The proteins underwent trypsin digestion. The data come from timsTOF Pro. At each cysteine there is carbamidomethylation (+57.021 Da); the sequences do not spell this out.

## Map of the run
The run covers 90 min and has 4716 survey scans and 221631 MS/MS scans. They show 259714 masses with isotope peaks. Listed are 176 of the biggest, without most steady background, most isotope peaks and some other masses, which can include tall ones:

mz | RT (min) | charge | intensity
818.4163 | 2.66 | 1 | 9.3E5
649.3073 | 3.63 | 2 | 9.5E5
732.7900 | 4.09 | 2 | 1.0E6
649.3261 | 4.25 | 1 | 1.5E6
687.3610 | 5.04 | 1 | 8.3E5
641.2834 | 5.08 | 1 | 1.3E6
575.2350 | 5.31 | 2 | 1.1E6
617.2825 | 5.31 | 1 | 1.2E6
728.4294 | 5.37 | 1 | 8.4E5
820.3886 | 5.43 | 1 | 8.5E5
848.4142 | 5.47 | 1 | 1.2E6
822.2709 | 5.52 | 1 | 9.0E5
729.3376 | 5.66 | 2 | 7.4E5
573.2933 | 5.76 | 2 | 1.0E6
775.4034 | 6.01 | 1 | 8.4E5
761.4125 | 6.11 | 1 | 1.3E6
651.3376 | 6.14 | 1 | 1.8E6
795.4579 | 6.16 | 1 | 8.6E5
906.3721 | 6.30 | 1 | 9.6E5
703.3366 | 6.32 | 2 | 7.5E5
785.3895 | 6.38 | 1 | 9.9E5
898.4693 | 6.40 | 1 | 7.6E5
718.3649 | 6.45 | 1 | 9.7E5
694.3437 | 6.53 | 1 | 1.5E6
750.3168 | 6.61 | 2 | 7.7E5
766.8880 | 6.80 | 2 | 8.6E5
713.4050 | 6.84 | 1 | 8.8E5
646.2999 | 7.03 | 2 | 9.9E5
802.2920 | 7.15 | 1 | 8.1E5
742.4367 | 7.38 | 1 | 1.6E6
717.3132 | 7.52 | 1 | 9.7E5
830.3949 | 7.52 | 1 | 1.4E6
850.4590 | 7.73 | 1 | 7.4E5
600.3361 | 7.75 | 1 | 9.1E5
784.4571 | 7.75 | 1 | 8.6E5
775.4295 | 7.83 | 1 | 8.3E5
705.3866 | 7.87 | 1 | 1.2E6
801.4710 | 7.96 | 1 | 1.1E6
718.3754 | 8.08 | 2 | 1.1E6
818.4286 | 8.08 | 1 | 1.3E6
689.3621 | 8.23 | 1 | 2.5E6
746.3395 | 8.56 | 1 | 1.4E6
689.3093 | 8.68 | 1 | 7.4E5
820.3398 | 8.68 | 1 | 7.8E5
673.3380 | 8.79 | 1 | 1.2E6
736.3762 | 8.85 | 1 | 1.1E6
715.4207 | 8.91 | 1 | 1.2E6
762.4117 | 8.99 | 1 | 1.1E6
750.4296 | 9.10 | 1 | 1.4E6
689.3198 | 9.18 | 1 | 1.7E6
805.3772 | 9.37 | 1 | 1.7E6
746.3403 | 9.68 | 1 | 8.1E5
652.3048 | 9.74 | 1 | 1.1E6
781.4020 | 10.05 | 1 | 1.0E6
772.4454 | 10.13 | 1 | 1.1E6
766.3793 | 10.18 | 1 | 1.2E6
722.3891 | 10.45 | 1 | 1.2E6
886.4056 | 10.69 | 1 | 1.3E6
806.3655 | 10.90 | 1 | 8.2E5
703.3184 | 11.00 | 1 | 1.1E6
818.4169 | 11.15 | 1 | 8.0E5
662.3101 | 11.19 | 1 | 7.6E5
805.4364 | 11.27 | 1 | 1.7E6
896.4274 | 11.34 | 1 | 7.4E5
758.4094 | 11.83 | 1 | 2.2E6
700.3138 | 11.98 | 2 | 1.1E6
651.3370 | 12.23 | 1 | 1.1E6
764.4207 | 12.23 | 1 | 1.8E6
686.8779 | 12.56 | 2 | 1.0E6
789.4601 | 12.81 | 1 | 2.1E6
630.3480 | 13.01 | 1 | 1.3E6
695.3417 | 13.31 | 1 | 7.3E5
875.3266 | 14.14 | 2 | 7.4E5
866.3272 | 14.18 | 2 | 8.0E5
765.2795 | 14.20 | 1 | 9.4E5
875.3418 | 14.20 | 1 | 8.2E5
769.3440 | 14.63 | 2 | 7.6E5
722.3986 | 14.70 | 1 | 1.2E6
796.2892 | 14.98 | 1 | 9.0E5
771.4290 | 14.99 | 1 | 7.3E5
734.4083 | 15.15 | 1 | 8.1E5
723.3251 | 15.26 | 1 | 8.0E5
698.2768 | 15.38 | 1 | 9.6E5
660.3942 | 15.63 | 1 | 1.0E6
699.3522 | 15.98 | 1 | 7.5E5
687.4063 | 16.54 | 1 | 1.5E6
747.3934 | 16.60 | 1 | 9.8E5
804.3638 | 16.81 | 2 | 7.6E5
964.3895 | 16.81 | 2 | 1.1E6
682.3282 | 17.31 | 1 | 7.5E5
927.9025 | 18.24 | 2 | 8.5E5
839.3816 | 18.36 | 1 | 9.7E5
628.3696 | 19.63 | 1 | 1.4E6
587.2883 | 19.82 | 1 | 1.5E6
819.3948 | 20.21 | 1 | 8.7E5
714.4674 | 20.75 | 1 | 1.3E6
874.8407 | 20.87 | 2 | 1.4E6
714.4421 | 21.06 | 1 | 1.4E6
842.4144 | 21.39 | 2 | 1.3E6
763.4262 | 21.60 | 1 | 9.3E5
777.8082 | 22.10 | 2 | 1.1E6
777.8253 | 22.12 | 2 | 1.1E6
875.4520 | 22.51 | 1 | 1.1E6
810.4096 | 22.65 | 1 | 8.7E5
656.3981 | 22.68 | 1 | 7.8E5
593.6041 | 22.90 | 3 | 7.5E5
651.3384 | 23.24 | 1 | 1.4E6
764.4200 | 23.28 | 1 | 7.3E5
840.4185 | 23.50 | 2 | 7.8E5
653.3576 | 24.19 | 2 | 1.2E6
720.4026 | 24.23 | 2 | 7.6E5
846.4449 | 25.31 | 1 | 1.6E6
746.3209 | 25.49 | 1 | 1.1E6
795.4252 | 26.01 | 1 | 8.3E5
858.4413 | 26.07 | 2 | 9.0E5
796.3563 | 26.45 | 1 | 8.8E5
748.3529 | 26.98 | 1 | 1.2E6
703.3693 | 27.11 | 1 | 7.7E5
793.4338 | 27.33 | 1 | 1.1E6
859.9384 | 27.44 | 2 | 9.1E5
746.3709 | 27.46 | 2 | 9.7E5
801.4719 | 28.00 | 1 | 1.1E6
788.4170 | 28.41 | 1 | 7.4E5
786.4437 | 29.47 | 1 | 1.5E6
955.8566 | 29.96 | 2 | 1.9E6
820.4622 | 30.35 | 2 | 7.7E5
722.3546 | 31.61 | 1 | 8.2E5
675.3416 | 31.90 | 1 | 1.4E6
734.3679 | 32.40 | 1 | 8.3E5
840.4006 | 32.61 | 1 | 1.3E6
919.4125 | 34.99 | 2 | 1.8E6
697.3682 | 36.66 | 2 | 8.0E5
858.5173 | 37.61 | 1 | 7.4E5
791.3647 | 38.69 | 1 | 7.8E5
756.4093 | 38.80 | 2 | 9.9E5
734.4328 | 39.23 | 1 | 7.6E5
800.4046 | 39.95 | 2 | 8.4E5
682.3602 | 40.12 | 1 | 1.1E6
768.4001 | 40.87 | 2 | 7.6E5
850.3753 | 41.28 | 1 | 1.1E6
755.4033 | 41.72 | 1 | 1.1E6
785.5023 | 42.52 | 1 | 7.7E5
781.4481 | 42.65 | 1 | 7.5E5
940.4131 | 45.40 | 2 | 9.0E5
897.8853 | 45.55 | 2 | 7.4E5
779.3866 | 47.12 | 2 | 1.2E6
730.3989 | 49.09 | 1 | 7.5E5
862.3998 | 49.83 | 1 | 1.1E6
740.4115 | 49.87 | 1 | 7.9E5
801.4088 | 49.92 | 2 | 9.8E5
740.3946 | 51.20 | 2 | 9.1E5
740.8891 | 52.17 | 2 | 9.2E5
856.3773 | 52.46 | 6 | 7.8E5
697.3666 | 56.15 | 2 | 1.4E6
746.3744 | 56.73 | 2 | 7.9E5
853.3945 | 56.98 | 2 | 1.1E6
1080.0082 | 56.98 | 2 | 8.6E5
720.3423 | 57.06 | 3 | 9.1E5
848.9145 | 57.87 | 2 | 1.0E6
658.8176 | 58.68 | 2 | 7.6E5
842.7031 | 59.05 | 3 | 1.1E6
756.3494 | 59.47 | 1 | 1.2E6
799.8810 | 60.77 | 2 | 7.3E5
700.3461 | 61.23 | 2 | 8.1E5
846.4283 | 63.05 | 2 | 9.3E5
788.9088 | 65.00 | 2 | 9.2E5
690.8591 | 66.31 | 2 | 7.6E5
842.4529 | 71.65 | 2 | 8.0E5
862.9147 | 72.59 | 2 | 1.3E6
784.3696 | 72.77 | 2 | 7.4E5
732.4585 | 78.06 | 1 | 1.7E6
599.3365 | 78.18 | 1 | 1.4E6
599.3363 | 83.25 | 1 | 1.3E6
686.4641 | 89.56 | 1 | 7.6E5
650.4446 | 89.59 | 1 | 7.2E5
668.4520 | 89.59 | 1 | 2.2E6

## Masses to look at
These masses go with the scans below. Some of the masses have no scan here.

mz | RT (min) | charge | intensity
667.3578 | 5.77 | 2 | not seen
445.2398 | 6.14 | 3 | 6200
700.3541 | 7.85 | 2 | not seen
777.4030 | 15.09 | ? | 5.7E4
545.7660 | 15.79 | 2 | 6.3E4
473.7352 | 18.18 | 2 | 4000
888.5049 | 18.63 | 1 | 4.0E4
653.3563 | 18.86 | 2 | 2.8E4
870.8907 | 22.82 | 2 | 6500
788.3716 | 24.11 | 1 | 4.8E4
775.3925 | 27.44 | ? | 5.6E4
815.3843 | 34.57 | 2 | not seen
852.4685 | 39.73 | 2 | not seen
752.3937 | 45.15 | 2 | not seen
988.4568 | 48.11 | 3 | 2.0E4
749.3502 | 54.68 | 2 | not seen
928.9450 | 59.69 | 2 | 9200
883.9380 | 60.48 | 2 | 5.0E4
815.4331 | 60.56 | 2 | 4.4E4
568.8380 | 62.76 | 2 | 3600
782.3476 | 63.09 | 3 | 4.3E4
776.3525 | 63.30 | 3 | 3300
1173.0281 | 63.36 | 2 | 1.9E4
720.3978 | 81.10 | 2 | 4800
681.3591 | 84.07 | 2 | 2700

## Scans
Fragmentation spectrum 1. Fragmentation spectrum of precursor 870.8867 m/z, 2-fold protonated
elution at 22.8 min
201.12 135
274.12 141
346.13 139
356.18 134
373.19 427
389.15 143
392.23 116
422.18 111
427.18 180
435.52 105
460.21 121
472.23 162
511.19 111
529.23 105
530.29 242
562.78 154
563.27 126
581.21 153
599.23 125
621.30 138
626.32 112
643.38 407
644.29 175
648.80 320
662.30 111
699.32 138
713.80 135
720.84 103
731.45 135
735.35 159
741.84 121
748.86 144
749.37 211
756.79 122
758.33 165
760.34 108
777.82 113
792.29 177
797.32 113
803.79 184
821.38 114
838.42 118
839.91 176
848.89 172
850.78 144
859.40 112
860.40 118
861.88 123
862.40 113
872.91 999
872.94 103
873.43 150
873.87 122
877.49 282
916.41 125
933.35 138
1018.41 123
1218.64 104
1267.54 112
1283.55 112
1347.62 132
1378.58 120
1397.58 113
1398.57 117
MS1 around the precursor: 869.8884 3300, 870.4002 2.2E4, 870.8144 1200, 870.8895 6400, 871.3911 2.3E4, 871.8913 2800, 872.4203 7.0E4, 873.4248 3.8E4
Proposed peptide: no confident match

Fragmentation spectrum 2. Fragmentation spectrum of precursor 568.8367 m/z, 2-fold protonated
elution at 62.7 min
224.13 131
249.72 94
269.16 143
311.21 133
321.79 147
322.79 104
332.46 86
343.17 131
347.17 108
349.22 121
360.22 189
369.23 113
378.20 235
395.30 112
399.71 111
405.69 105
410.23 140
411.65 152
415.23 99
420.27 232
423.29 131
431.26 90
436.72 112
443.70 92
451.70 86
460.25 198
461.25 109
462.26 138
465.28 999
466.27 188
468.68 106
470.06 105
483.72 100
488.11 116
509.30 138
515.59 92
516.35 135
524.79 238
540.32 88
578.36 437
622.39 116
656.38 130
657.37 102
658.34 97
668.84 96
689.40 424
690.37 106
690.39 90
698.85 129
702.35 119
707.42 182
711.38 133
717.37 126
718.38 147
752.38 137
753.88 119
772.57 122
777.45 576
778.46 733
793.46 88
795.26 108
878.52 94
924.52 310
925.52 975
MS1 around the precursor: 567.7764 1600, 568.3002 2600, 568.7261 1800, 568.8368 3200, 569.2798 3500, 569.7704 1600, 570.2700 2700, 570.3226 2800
Proposed peptide: VLFAQLPVLH (confidence 0.99)
Identified fragments: y2 (269.16), y4 (465.28), y5 (578.36), y7 (777.45), y8 (924.52), b3 (360.22), b4 (431.26), int. LPVL (423.29)

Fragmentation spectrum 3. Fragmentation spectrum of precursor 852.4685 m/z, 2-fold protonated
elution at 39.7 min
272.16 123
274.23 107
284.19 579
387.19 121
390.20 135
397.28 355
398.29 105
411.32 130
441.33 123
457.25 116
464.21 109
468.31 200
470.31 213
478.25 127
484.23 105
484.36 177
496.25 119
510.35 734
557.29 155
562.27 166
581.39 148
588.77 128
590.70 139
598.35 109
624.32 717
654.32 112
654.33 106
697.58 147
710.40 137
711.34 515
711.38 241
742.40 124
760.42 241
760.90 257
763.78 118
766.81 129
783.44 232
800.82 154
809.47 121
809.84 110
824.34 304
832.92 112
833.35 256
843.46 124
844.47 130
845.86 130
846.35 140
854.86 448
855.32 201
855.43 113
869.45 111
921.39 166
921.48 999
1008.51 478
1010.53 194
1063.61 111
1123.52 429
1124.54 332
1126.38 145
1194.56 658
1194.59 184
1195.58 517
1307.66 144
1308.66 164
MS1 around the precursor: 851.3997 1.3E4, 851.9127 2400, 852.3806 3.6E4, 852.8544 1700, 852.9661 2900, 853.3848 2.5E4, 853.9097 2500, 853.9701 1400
Proposed peptide: LAVLIADSPISPHTNR (confidence 0.99)
Identified fragments: y3 (390.20), y5 (624.32), y6 (711.34), y8 (921.48), y9 (1008.51), y10(2+) (562.27), y11 (1194.56), y12 (1307.66), y12(2+) (654.33), y14(2+) (760.42), b3 (284.19), b4 (397.28), b5 (510.35), b6 (581.39), b8 (783.44), y9-NH3(2+) (496.25), precursor-H2O(2+) (843.46), y12 iso1 (1308.66)

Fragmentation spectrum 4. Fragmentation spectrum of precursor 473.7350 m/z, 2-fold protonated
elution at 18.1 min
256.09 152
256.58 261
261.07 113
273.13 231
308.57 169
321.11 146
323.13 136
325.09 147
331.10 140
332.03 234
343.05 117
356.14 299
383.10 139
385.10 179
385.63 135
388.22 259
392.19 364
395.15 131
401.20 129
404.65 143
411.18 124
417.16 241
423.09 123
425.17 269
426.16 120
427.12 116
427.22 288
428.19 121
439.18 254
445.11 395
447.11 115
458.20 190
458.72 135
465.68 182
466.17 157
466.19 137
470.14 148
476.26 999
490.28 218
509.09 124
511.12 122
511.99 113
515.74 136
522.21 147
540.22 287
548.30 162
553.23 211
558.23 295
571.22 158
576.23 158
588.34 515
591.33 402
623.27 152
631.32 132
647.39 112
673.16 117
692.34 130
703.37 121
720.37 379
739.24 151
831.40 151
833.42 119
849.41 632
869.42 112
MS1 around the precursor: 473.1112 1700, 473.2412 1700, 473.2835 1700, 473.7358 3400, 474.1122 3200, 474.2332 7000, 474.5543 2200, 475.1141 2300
Proposed peptide: PEETTLEK (confidence 0.99)
Identified fragments: y4 (490.28), y5 (591.33), y6 (720.37), y7 (849.41), b3 (356.14), b5 (558.23), y7-H2O (831.40), b4-H2O (439.18), b5-H2O (540.22)

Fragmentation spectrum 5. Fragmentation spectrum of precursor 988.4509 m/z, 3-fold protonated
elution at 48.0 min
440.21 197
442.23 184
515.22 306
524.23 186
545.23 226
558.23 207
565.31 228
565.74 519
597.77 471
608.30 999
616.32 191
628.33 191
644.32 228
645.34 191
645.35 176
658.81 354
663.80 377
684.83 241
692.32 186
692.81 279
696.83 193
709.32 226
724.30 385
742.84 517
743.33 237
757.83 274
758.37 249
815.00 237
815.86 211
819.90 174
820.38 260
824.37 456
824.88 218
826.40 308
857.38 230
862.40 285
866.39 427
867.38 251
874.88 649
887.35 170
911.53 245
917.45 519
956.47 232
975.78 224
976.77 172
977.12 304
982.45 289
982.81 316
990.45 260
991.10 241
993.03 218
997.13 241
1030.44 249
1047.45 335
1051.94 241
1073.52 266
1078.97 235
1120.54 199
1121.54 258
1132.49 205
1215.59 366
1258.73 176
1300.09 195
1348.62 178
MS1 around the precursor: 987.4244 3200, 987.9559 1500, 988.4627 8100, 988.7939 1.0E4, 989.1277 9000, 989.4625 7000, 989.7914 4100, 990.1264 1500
Proposed peptide: T[Phospho]QGQKTPPPDPVGTYTPECALALNEAK (confidence 0.45); or TQGQKT[Phospho]PPPDPVGTYTPECALALNEAK (confidence 0.25); or anything else (confidence 0.30)
Identified fragments (best match): y6 (645.35), y11 (1215.59), y11(2+) (608.30), y12(2+) (658.81), y17(2+) (917.45), y21(2+) (1120.54), b6 (724.30), b10(2+) (565.74), b12(2+) (663.80), b13(2+) (692.32), b14(2+) (742.84), b15(2+) (824.37), b16(2+) (874.88), y6-NH3 (628.33), b15-NH3(2+) (815.86), b16-NH3(2+) (866.39), b24-H2O(2+) (1300.09), precursor-H2O(3+) (982.45), int. QGQK (442.23), b13(2+) iso1 (692.81)

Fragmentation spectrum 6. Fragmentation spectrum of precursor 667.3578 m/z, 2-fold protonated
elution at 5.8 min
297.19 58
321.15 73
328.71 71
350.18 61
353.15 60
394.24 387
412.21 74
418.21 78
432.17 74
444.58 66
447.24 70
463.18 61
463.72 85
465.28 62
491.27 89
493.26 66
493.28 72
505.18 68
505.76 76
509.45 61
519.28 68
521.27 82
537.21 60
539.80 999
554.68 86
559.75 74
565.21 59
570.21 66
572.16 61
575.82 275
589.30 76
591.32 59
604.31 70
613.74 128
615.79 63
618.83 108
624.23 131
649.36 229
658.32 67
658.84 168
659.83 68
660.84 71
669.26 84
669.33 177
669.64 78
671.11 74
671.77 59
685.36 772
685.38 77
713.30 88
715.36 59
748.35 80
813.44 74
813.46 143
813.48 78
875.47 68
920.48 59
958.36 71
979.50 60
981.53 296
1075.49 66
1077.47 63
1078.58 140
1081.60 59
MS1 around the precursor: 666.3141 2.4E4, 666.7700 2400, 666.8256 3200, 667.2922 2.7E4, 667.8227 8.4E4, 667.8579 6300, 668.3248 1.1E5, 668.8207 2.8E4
Proposed peptide: PSAPPAKPPSTQR (confidence 0.80); or anything else (confidence 0.20)
Identified fragments: y6 (685.36), y7 (813.46), y9 (981.53), y9(2+) (491.27), y10 (1078.58), y10(2+) (539.80), y12(2+) (618.83), b6 (521.27), b7 (649.36), precursor-NH3(2+) (658.84), int. PPAK (394.24)

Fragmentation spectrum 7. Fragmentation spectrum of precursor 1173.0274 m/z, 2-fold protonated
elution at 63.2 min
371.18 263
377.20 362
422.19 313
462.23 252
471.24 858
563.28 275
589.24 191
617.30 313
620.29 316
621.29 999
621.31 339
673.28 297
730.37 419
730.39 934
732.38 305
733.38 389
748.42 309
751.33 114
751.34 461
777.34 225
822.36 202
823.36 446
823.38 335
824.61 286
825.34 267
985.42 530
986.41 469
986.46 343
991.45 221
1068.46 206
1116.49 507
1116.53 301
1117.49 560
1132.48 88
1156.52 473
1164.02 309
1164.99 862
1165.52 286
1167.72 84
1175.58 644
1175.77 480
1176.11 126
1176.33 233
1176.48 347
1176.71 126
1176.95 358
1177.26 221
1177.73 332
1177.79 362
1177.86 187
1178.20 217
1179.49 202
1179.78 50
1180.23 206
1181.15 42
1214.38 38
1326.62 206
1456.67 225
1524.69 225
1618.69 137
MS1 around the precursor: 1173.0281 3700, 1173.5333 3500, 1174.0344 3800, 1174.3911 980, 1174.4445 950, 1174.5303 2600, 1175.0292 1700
Proposed peptide: LPCVFICENNLYAMGTSAER (confidence 0.90)
Identified fragments: y4 (462.23), y5 (563.28), y6 (620.29), y7 (751.34), y8 (822.36), y9 (985.42), y12 (1326.62), y19(2+) (1116.49), b3 (371.18), b5 (617.30), b6 (730.39), precursor-H2O(2+) (1164.02), int. PCVFIC (777.34)

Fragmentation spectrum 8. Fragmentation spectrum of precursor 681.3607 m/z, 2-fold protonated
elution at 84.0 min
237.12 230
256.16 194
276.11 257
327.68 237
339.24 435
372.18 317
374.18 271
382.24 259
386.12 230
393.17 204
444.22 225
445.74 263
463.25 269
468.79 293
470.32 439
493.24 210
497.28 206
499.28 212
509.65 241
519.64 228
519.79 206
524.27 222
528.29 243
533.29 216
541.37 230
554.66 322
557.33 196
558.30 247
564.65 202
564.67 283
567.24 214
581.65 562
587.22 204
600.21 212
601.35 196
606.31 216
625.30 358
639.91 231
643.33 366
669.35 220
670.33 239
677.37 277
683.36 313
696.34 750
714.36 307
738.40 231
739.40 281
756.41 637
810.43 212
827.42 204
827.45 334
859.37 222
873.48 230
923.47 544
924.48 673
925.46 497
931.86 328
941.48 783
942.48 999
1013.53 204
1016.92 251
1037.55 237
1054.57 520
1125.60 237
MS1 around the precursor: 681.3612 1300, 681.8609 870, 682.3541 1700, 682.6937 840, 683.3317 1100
Proposed peptide: LGTIEELANLAAF (confidence 0.99)
Identified fragments: y2 (237.12), y6 (606.31), b6 (643.33), b7 (756.41), b8 (827.45), b9 (941.48), b10 (1054.57), b11 (1125.60), b6-H2O (625.30), b7-H2O (738.40), b9-H2O (923.47), b9-NH3 (924.48), b10-NH3 (1037.55)

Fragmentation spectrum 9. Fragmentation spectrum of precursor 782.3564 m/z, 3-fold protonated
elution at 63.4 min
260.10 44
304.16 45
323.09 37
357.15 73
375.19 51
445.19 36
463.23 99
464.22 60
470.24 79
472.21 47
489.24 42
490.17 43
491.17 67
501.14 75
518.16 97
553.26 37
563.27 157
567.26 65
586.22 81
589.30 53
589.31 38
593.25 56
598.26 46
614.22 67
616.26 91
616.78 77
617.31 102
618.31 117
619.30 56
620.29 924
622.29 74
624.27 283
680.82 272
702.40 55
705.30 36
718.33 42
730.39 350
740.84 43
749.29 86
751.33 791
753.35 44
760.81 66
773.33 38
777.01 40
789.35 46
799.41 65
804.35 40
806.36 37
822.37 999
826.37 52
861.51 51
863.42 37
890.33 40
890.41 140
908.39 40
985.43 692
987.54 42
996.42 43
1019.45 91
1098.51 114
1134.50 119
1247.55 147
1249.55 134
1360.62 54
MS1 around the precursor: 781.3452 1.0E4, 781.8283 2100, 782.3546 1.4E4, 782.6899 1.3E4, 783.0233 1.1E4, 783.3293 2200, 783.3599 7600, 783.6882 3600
The same neutral mass as scan 7, in a different charge state and at about the same time. Recurring here: scan 7's b5, b6, y5, y6, y7, y8 and y9.
Proposed peptide: LPCVFICENNLYAMGTSAER (confidence 0.99)
Identified fragments: y2 (304.16), y3 (375.19), y5 (563.27), y6 (620.29), y7 (751.33), y8 (822.37), y9 (985.43), y10 (1098.51), b4 (470.24), b5 (617.31), b6 (730.39), b7 (890.41), b8 (1019.45), b10 (1247.55), b11 (1360.62), y4-NH3 (445.19), y8-H2O (804.35), a5 (589.31), a6 (702.40), int. PCV (357.15), int. CENN (518.16)

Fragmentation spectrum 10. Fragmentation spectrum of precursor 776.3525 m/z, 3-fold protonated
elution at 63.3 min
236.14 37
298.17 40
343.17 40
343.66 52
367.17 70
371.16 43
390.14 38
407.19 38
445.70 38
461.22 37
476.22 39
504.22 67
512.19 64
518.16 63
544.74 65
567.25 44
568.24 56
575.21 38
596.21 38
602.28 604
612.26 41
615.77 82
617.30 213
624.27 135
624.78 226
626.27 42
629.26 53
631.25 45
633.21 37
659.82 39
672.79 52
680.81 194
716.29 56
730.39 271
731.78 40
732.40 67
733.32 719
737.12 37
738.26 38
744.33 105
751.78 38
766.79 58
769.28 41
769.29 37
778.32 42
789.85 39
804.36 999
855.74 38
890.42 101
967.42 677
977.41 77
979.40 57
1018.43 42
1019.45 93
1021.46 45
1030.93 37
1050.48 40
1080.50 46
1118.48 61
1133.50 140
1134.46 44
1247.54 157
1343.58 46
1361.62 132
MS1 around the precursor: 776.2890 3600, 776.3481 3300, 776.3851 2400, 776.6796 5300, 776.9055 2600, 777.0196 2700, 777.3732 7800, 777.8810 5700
Proposed peptide: LPCVFICENNLYAMGT[Dehydrated]SAER (confidence 0.35); or LPCVFICENNLYAMGTS[Dehydrated]AER (confidence 0.25); or LPCVFICENNLYAMGTSAE[Dehydrated]R (confidence 0.25)
Identified fragments (best match): y6 (602.28), y7 (733.32), y7(2+) (367.17), y8 (804.36), y9 (967.42), y10 (1080.50), b5 (617.30), b6 (730.39), b7 (890.42), b8 (1019.45), b9 (1133.50), b10 (1247.54), y7-NH3 (716.29), b11-NH3 (1343.58), a3 (343.17), int. PCVF (504.22), int. CENN (518.16)

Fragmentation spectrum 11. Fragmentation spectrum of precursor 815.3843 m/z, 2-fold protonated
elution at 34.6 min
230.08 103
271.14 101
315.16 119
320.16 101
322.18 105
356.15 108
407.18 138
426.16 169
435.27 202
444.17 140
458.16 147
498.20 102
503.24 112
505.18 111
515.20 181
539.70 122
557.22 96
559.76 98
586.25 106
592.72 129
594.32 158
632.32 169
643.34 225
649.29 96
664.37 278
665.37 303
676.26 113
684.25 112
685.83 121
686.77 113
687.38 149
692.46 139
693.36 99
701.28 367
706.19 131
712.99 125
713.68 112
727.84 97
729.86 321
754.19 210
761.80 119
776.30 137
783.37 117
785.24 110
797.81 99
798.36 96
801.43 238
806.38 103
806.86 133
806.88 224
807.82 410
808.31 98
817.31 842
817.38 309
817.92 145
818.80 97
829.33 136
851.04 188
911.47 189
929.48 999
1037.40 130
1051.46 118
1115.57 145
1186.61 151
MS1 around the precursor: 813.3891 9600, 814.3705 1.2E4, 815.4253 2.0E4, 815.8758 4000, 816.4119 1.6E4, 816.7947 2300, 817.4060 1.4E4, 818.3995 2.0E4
Proposed peptide: GDGDVAWQHTQLFR (confidence 0.99)
Identified fragments: y2 (322.18), y3 (435.27), y5 (664.37), y6 (801.43), y7 (929.48), y8 (1115.57), y9 (1186.61), y10(2+) (643.34), b3 (230.08), b5 (444.17), b6 (515.20), b7 (701.28), b8 (829.33), y7-H2O (911.47), b5-H2O (426.16), precursor-H2O(2+) (806.38), precursor-NH3(2+) (806.88)

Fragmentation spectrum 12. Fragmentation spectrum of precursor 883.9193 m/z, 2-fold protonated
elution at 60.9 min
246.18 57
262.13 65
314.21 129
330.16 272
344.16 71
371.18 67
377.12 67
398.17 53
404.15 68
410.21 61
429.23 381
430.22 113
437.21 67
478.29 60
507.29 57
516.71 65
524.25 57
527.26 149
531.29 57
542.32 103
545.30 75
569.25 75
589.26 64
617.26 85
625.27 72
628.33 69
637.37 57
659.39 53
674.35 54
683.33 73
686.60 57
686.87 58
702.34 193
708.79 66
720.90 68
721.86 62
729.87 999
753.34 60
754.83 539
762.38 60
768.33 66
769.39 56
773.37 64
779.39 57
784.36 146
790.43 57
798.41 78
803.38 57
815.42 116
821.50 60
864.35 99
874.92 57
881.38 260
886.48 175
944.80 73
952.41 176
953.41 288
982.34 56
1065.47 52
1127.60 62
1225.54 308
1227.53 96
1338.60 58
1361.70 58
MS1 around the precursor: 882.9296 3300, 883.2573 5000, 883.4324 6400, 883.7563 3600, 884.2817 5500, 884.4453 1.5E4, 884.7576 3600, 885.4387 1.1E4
Proposed peptide: SLEVICLANDQYWR (confidence 0.85); or anything else (confidence 0.15)
Identified fragments: y6 (881.38), y7 (952.41), y9 (1225.54), y10 (1338.60), b3 (330.16), b4 (429.23), b5 (542.32), b6 (702.34), b7 (815.42), b8 (886.48), y2-NH3 (344.16), y6-NH3 (864.35), y8-H2O(2+) (524.25), a6 (674.35), precursor-H2O(2+) (874.92)

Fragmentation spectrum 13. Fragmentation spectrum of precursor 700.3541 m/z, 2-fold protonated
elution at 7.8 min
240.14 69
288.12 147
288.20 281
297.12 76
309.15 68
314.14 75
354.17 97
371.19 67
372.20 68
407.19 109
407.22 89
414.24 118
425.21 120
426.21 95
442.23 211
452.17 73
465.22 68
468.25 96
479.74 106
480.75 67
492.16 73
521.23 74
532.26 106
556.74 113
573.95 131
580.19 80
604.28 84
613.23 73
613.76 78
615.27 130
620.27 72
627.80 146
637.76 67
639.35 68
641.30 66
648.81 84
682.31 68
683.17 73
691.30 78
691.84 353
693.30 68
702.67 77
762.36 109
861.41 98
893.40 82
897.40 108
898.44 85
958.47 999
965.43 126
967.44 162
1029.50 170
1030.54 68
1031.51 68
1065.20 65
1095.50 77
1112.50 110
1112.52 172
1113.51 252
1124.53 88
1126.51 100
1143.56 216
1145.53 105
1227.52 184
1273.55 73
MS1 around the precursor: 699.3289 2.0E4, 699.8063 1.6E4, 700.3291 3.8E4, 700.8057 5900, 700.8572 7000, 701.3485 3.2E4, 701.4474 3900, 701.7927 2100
Proposed peptide: KQNAPVTEEDLR (confidence 0.90)
Identified fragments: y2 (288.20), y6 (762.36), y8 (958.47), y8(2+) (479.74), y9 (1029.50), y10 (1143.56), b4 (442.23), b10 (1112.52), y11-NH3(2+) (627.80), b2-NH3 (240.14), b3-NH3 (354.17), b4-NH3 (425.21), b8-NH3(2+) (426.21), precursor-NH3(2+) (691.84), int. QNA (314.14)

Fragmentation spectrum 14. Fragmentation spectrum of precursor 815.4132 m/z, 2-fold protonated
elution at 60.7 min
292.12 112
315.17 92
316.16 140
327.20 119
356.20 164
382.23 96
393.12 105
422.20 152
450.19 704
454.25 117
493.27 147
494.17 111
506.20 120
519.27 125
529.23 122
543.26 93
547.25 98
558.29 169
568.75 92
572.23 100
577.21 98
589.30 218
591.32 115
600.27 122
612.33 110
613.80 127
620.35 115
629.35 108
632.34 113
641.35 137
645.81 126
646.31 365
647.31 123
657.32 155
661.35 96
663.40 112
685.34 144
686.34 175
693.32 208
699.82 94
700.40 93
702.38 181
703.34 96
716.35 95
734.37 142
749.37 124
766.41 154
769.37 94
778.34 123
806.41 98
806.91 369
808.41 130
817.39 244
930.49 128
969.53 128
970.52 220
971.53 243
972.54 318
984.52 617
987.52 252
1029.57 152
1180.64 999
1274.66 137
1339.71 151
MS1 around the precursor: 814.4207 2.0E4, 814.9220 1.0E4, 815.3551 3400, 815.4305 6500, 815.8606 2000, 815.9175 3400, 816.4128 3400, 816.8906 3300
Proposed peptide: YQGTPVPANILDWR (confidence 0.99)
Identified fragments: y4 (589.30), y5 (702.38), y8 (984.52), y10 (1180.64), y11(2+) (641.35), b2 (292.12), b4 (450.19), b5 (547.25), b6 (646.31), y11-H2O(2+) (632.34), y12-NH3(2+) (661.35), b5-H2O (529.23), a4 (422.20), precursor-H2O(2+) (806.41), precursor-NH3(2+) (806.91)

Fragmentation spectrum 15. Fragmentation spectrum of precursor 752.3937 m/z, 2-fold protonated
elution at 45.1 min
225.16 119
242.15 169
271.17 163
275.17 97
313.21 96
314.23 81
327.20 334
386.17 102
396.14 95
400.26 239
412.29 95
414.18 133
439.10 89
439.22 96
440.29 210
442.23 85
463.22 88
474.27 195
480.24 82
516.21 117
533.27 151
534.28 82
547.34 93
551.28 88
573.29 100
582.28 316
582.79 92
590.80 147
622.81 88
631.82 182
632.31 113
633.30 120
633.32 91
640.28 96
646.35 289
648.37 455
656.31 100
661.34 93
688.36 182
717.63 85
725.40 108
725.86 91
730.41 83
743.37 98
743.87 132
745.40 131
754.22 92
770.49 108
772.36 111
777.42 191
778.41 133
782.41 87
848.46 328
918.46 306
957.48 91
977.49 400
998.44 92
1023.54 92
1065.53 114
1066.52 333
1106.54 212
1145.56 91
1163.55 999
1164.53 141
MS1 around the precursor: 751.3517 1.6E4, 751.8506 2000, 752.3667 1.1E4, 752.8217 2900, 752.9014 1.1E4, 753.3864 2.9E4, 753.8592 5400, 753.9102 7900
Proposed peptide: AGLVGEEAETFRPK (confidence 0.90)
Identified fragments: y3 (400.26), y4 (547.34), y5 (648.37), y6 (777.42), y7 (848.46), y8 (977.49), y9 (1106.54), y10 (1163.55), y10(2+) (582.28), y11(2+) (631.82), y12(2+) (688.36), b3 (242.15), b7 (656.31), y8-H2O(2+) (480.24), y10-H2O (1145.56), y10-H2O(2+) (573.29), y11-H2O(2+) (622.81), precursor-H2O(2+) (743.37), precursor-NH3(2+) (743.87), int. GLVG (327.20)

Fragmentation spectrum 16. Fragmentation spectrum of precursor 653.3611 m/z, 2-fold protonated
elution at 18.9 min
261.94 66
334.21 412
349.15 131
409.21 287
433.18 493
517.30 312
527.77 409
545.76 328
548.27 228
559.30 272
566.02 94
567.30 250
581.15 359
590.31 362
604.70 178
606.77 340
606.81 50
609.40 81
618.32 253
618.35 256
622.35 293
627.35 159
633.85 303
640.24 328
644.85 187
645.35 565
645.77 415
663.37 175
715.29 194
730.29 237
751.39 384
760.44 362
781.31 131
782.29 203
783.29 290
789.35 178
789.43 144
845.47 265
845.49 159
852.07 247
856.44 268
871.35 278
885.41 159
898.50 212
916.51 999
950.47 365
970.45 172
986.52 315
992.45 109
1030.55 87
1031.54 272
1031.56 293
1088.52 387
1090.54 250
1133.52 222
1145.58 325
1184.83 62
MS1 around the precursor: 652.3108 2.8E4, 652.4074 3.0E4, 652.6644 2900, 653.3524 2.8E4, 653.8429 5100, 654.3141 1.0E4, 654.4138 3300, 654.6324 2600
Proposed peptide: KFNASQLITQR (confidence 0.98)
Identified fragments: y4 (517.30), y7 (845.49), y8 (916.51), y9 (1030.55), b5 (548.27), b7 (789.43), y8-H2O (898.50), b9-NH3 (986.52), precursor-NH3(2+) (644.85)

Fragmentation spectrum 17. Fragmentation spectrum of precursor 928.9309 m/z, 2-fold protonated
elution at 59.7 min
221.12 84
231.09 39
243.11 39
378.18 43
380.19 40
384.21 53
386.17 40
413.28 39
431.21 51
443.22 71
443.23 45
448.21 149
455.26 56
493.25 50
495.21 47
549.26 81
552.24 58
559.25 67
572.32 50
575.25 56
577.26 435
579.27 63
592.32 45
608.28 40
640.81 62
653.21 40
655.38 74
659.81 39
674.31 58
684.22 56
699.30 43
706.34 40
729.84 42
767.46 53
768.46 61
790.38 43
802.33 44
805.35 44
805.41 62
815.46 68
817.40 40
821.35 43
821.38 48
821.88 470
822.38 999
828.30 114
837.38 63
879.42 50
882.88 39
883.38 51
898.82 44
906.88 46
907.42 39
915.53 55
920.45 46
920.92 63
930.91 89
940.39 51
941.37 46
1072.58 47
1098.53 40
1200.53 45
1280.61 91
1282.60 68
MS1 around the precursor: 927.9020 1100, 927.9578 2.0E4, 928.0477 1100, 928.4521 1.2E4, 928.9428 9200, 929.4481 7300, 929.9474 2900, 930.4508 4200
Proposed peptide: TFQAEPCAFVVDMSVR (confidence 0.85); or anything else (confidence 0.15)
Identified fragments: y6 (706.34), y7 (805.41), y11 (1280.61), y11(2+) (640.81), b4 (448.21), b5 (577.26), b6 (674.31), b5-H2O (559.25), a2 (221.12)

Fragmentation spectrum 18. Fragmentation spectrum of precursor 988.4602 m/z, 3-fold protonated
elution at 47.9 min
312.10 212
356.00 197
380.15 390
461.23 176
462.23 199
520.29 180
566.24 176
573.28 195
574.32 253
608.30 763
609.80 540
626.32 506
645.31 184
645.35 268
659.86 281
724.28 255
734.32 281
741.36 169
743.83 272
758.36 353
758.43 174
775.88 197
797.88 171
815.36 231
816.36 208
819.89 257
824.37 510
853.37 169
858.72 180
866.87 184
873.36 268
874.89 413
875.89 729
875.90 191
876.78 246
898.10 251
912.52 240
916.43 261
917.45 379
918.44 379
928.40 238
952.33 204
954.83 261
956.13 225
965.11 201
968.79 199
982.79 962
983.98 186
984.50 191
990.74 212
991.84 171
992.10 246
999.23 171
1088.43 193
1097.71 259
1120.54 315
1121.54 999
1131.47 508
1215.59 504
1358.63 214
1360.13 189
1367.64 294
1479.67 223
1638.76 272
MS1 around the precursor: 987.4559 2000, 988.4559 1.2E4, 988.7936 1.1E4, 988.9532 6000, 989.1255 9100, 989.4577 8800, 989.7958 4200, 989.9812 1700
Proposed peptide: TQGQKT[Phospho]PPPDPVGTYTPECALALNEAK (confidence 0.45); or T[Phospho]QGQKTPPPDPVGTYTPECALALNEAK (confidence 0.40); or anything else (confidence 0.15)
Identified fragments (best match): y4 (461.23), y5 (574.32), y6 (645.35), y7 (758.43), y11 (1215.59), y11(2+) (608.30), y17(2+) (917.45), y21(2+) (1120.54), y25(2+) (1367.64), b15(2+) (824.37), b16(2+) (874.89), y25-H2O(2+) (1358.63), b6-H3PO4 (626.32), b14-NH3(2+) (734.32), b15-H2O(2+) (815.36), b26-H3PO4(2+) (1360.13), precursor-NH3(3+) (982.79)

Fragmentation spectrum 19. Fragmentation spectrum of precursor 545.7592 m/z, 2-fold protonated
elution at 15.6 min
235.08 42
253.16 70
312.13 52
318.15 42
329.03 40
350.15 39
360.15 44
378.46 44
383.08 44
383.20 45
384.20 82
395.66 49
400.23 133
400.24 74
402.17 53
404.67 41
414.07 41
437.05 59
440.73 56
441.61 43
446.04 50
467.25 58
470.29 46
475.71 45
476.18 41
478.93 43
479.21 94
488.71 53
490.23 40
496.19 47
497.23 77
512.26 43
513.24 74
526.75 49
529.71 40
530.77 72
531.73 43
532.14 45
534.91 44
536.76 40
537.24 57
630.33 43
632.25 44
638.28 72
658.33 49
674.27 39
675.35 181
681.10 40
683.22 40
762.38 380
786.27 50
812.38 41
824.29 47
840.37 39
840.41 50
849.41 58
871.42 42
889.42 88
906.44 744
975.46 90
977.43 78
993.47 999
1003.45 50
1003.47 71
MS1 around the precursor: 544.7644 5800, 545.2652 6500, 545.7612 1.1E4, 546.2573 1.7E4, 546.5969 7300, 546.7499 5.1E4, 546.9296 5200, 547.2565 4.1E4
Proposed peptide: PSGSSQFPQR (confidence 0.99)
Identified fragments: y3 (400.23), y5 (675.35), y6 (762.38), y7 (849.41), y8 (906.44), y9 (993.47), y3-NH3 (383.20), y5-NH3 (658.33), y9-H2O (975.46), b7-NH3 (674.27), precursor-H2O(2+) (536.76), precursor-NH3(2+) (537.24)

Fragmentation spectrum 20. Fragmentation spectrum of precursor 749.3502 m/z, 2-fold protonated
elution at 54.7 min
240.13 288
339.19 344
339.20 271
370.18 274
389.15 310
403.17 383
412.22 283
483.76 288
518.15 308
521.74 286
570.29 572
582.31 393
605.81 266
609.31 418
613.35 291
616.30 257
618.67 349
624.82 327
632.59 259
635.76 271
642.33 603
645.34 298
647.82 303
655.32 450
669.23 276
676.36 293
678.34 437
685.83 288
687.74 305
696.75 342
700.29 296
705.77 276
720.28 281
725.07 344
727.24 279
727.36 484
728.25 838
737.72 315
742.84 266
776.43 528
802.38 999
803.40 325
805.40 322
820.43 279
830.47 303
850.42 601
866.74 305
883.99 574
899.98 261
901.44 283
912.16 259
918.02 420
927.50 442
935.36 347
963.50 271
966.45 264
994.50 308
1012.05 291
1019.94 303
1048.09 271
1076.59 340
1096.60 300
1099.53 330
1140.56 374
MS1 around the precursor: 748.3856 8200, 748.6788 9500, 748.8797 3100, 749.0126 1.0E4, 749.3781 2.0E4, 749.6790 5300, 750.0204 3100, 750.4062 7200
Proposed peptide: CCTLIATPVGYDK (confidence 0.60); or anything else (confidence 0.40)
Identified fragments: y6 (678.34), y8 (850.42), y9 (963.50), y10 (1076.59)

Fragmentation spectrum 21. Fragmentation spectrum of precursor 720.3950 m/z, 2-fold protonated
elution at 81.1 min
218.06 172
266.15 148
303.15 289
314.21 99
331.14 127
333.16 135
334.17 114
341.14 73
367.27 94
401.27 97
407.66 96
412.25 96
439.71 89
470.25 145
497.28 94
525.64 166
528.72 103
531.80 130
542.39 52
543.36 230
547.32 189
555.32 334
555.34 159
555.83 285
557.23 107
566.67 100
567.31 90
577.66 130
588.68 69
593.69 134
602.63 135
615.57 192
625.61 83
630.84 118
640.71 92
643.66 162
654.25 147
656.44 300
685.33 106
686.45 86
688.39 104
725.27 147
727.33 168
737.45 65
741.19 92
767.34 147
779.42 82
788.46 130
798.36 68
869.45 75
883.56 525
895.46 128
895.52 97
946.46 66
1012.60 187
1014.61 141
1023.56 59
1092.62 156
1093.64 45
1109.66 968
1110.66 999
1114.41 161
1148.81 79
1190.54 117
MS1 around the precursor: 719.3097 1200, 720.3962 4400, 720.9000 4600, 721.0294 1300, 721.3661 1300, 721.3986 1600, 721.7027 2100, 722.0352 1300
Proposed peptide: CGIPENLIAALLR (confidence 0.99)
Identified fragments: y5 (543.36), y6 (656.44), y8 (883.56), y9 (1012.60), y10 (1109.66), y10(2+) (555.34), b2 (218.06), b3 (331.14), b5 (557.23), y10-NH3 (1092.62), b6-NH3 (654.25), b7-NH3 (767.34), a3 (303.15), int. NLIA (412.25), int. ENLI (470.25), int. PENLI (567.31), y10 iso1 (1110.66)

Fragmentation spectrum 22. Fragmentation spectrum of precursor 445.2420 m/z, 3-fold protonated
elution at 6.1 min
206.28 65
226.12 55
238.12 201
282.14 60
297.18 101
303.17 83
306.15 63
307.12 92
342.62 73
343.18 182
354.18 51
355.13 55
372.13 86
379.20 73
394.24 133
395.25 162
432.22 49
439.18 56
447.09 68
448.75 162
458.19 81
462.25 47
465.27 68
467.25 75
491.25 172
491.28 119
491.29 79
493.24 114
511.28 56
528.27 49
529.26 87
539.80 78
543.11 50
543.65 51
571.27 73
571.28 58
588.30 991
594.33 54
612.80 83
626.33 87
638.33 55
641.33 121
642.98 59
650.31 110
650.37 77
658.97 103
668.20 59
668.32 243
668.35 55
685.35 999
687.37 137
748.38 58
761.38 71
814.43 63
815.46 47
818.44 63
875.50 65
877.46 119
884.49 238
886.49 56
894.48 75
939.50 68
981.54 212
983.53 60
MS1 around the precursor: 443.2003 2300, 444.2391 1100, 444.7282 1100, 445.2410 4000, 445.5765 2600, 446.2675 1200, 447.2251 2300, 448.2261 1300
Proposed peptide: PSAPPAKPPSTQR (confidence 0.99)
Identified fragments: y4 (491.25), y5 (588.30), y6 (685.35), y6(2+) (343.18), y8 (884.49), y9 (981.54), y9(2+) (491.28), y10(2+) (539.80), y5-NH3 (571.28), y6-NH3 (668.32), b3-H2O (238.12), b5-H2O (432.22), int. PPAK (394.24), int. PPAKP (491.29)

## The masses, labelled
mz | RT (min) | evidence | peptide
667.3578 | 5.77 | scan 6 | PSAPPAKPPSTQR (uncertain)
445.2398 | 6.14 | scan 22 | PSAPPAKPPSTQR
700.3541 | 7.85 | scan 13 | KQNAPVTEEDLR
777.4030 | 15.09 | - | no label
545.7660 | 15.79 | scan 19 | PSGSSQFPQR
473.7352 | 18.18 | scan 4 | PEETTLEK
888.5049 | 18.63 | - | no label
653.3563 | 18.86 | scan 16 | KFNASQLITQR
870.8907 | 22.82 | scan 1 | no label
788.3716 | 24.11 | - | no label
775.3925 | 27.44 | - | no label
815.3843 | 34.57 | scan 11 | GDGDVAWQHTQLFR
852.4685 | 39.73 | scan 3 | LAVLIADSPISPHTNR
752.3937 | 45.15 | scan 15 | AGLVGEEAETFRPK
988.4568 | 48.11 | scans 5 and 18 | TQGQKT[Phospho]PPPDPVGTYTPECALALNEAK (site uncertain)
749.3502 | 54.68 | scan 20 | CCTLIATPVGYDK (uncertain)
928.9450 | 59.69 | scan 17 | TFQAEPCAFVVDMSVR
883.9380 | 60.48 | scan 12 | SLEVICLANDQYWR
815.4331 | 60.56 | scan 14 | YQGTPVPANILDWR
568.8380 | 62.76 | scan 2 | VLFAQLPVLH
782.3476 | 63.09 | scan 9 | LPCVFICENNLYAMGTSAER
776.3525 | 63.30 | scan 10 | LPCVFICENNLYAMGT[Dehydrated]SAER (site uncertain)
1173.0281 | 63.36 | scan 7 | LPCVFICENNLYAMGTSAER
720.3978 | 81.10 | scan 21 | CGIPENLIAALLR
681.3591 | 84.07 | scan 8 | LGTIEELANLAAF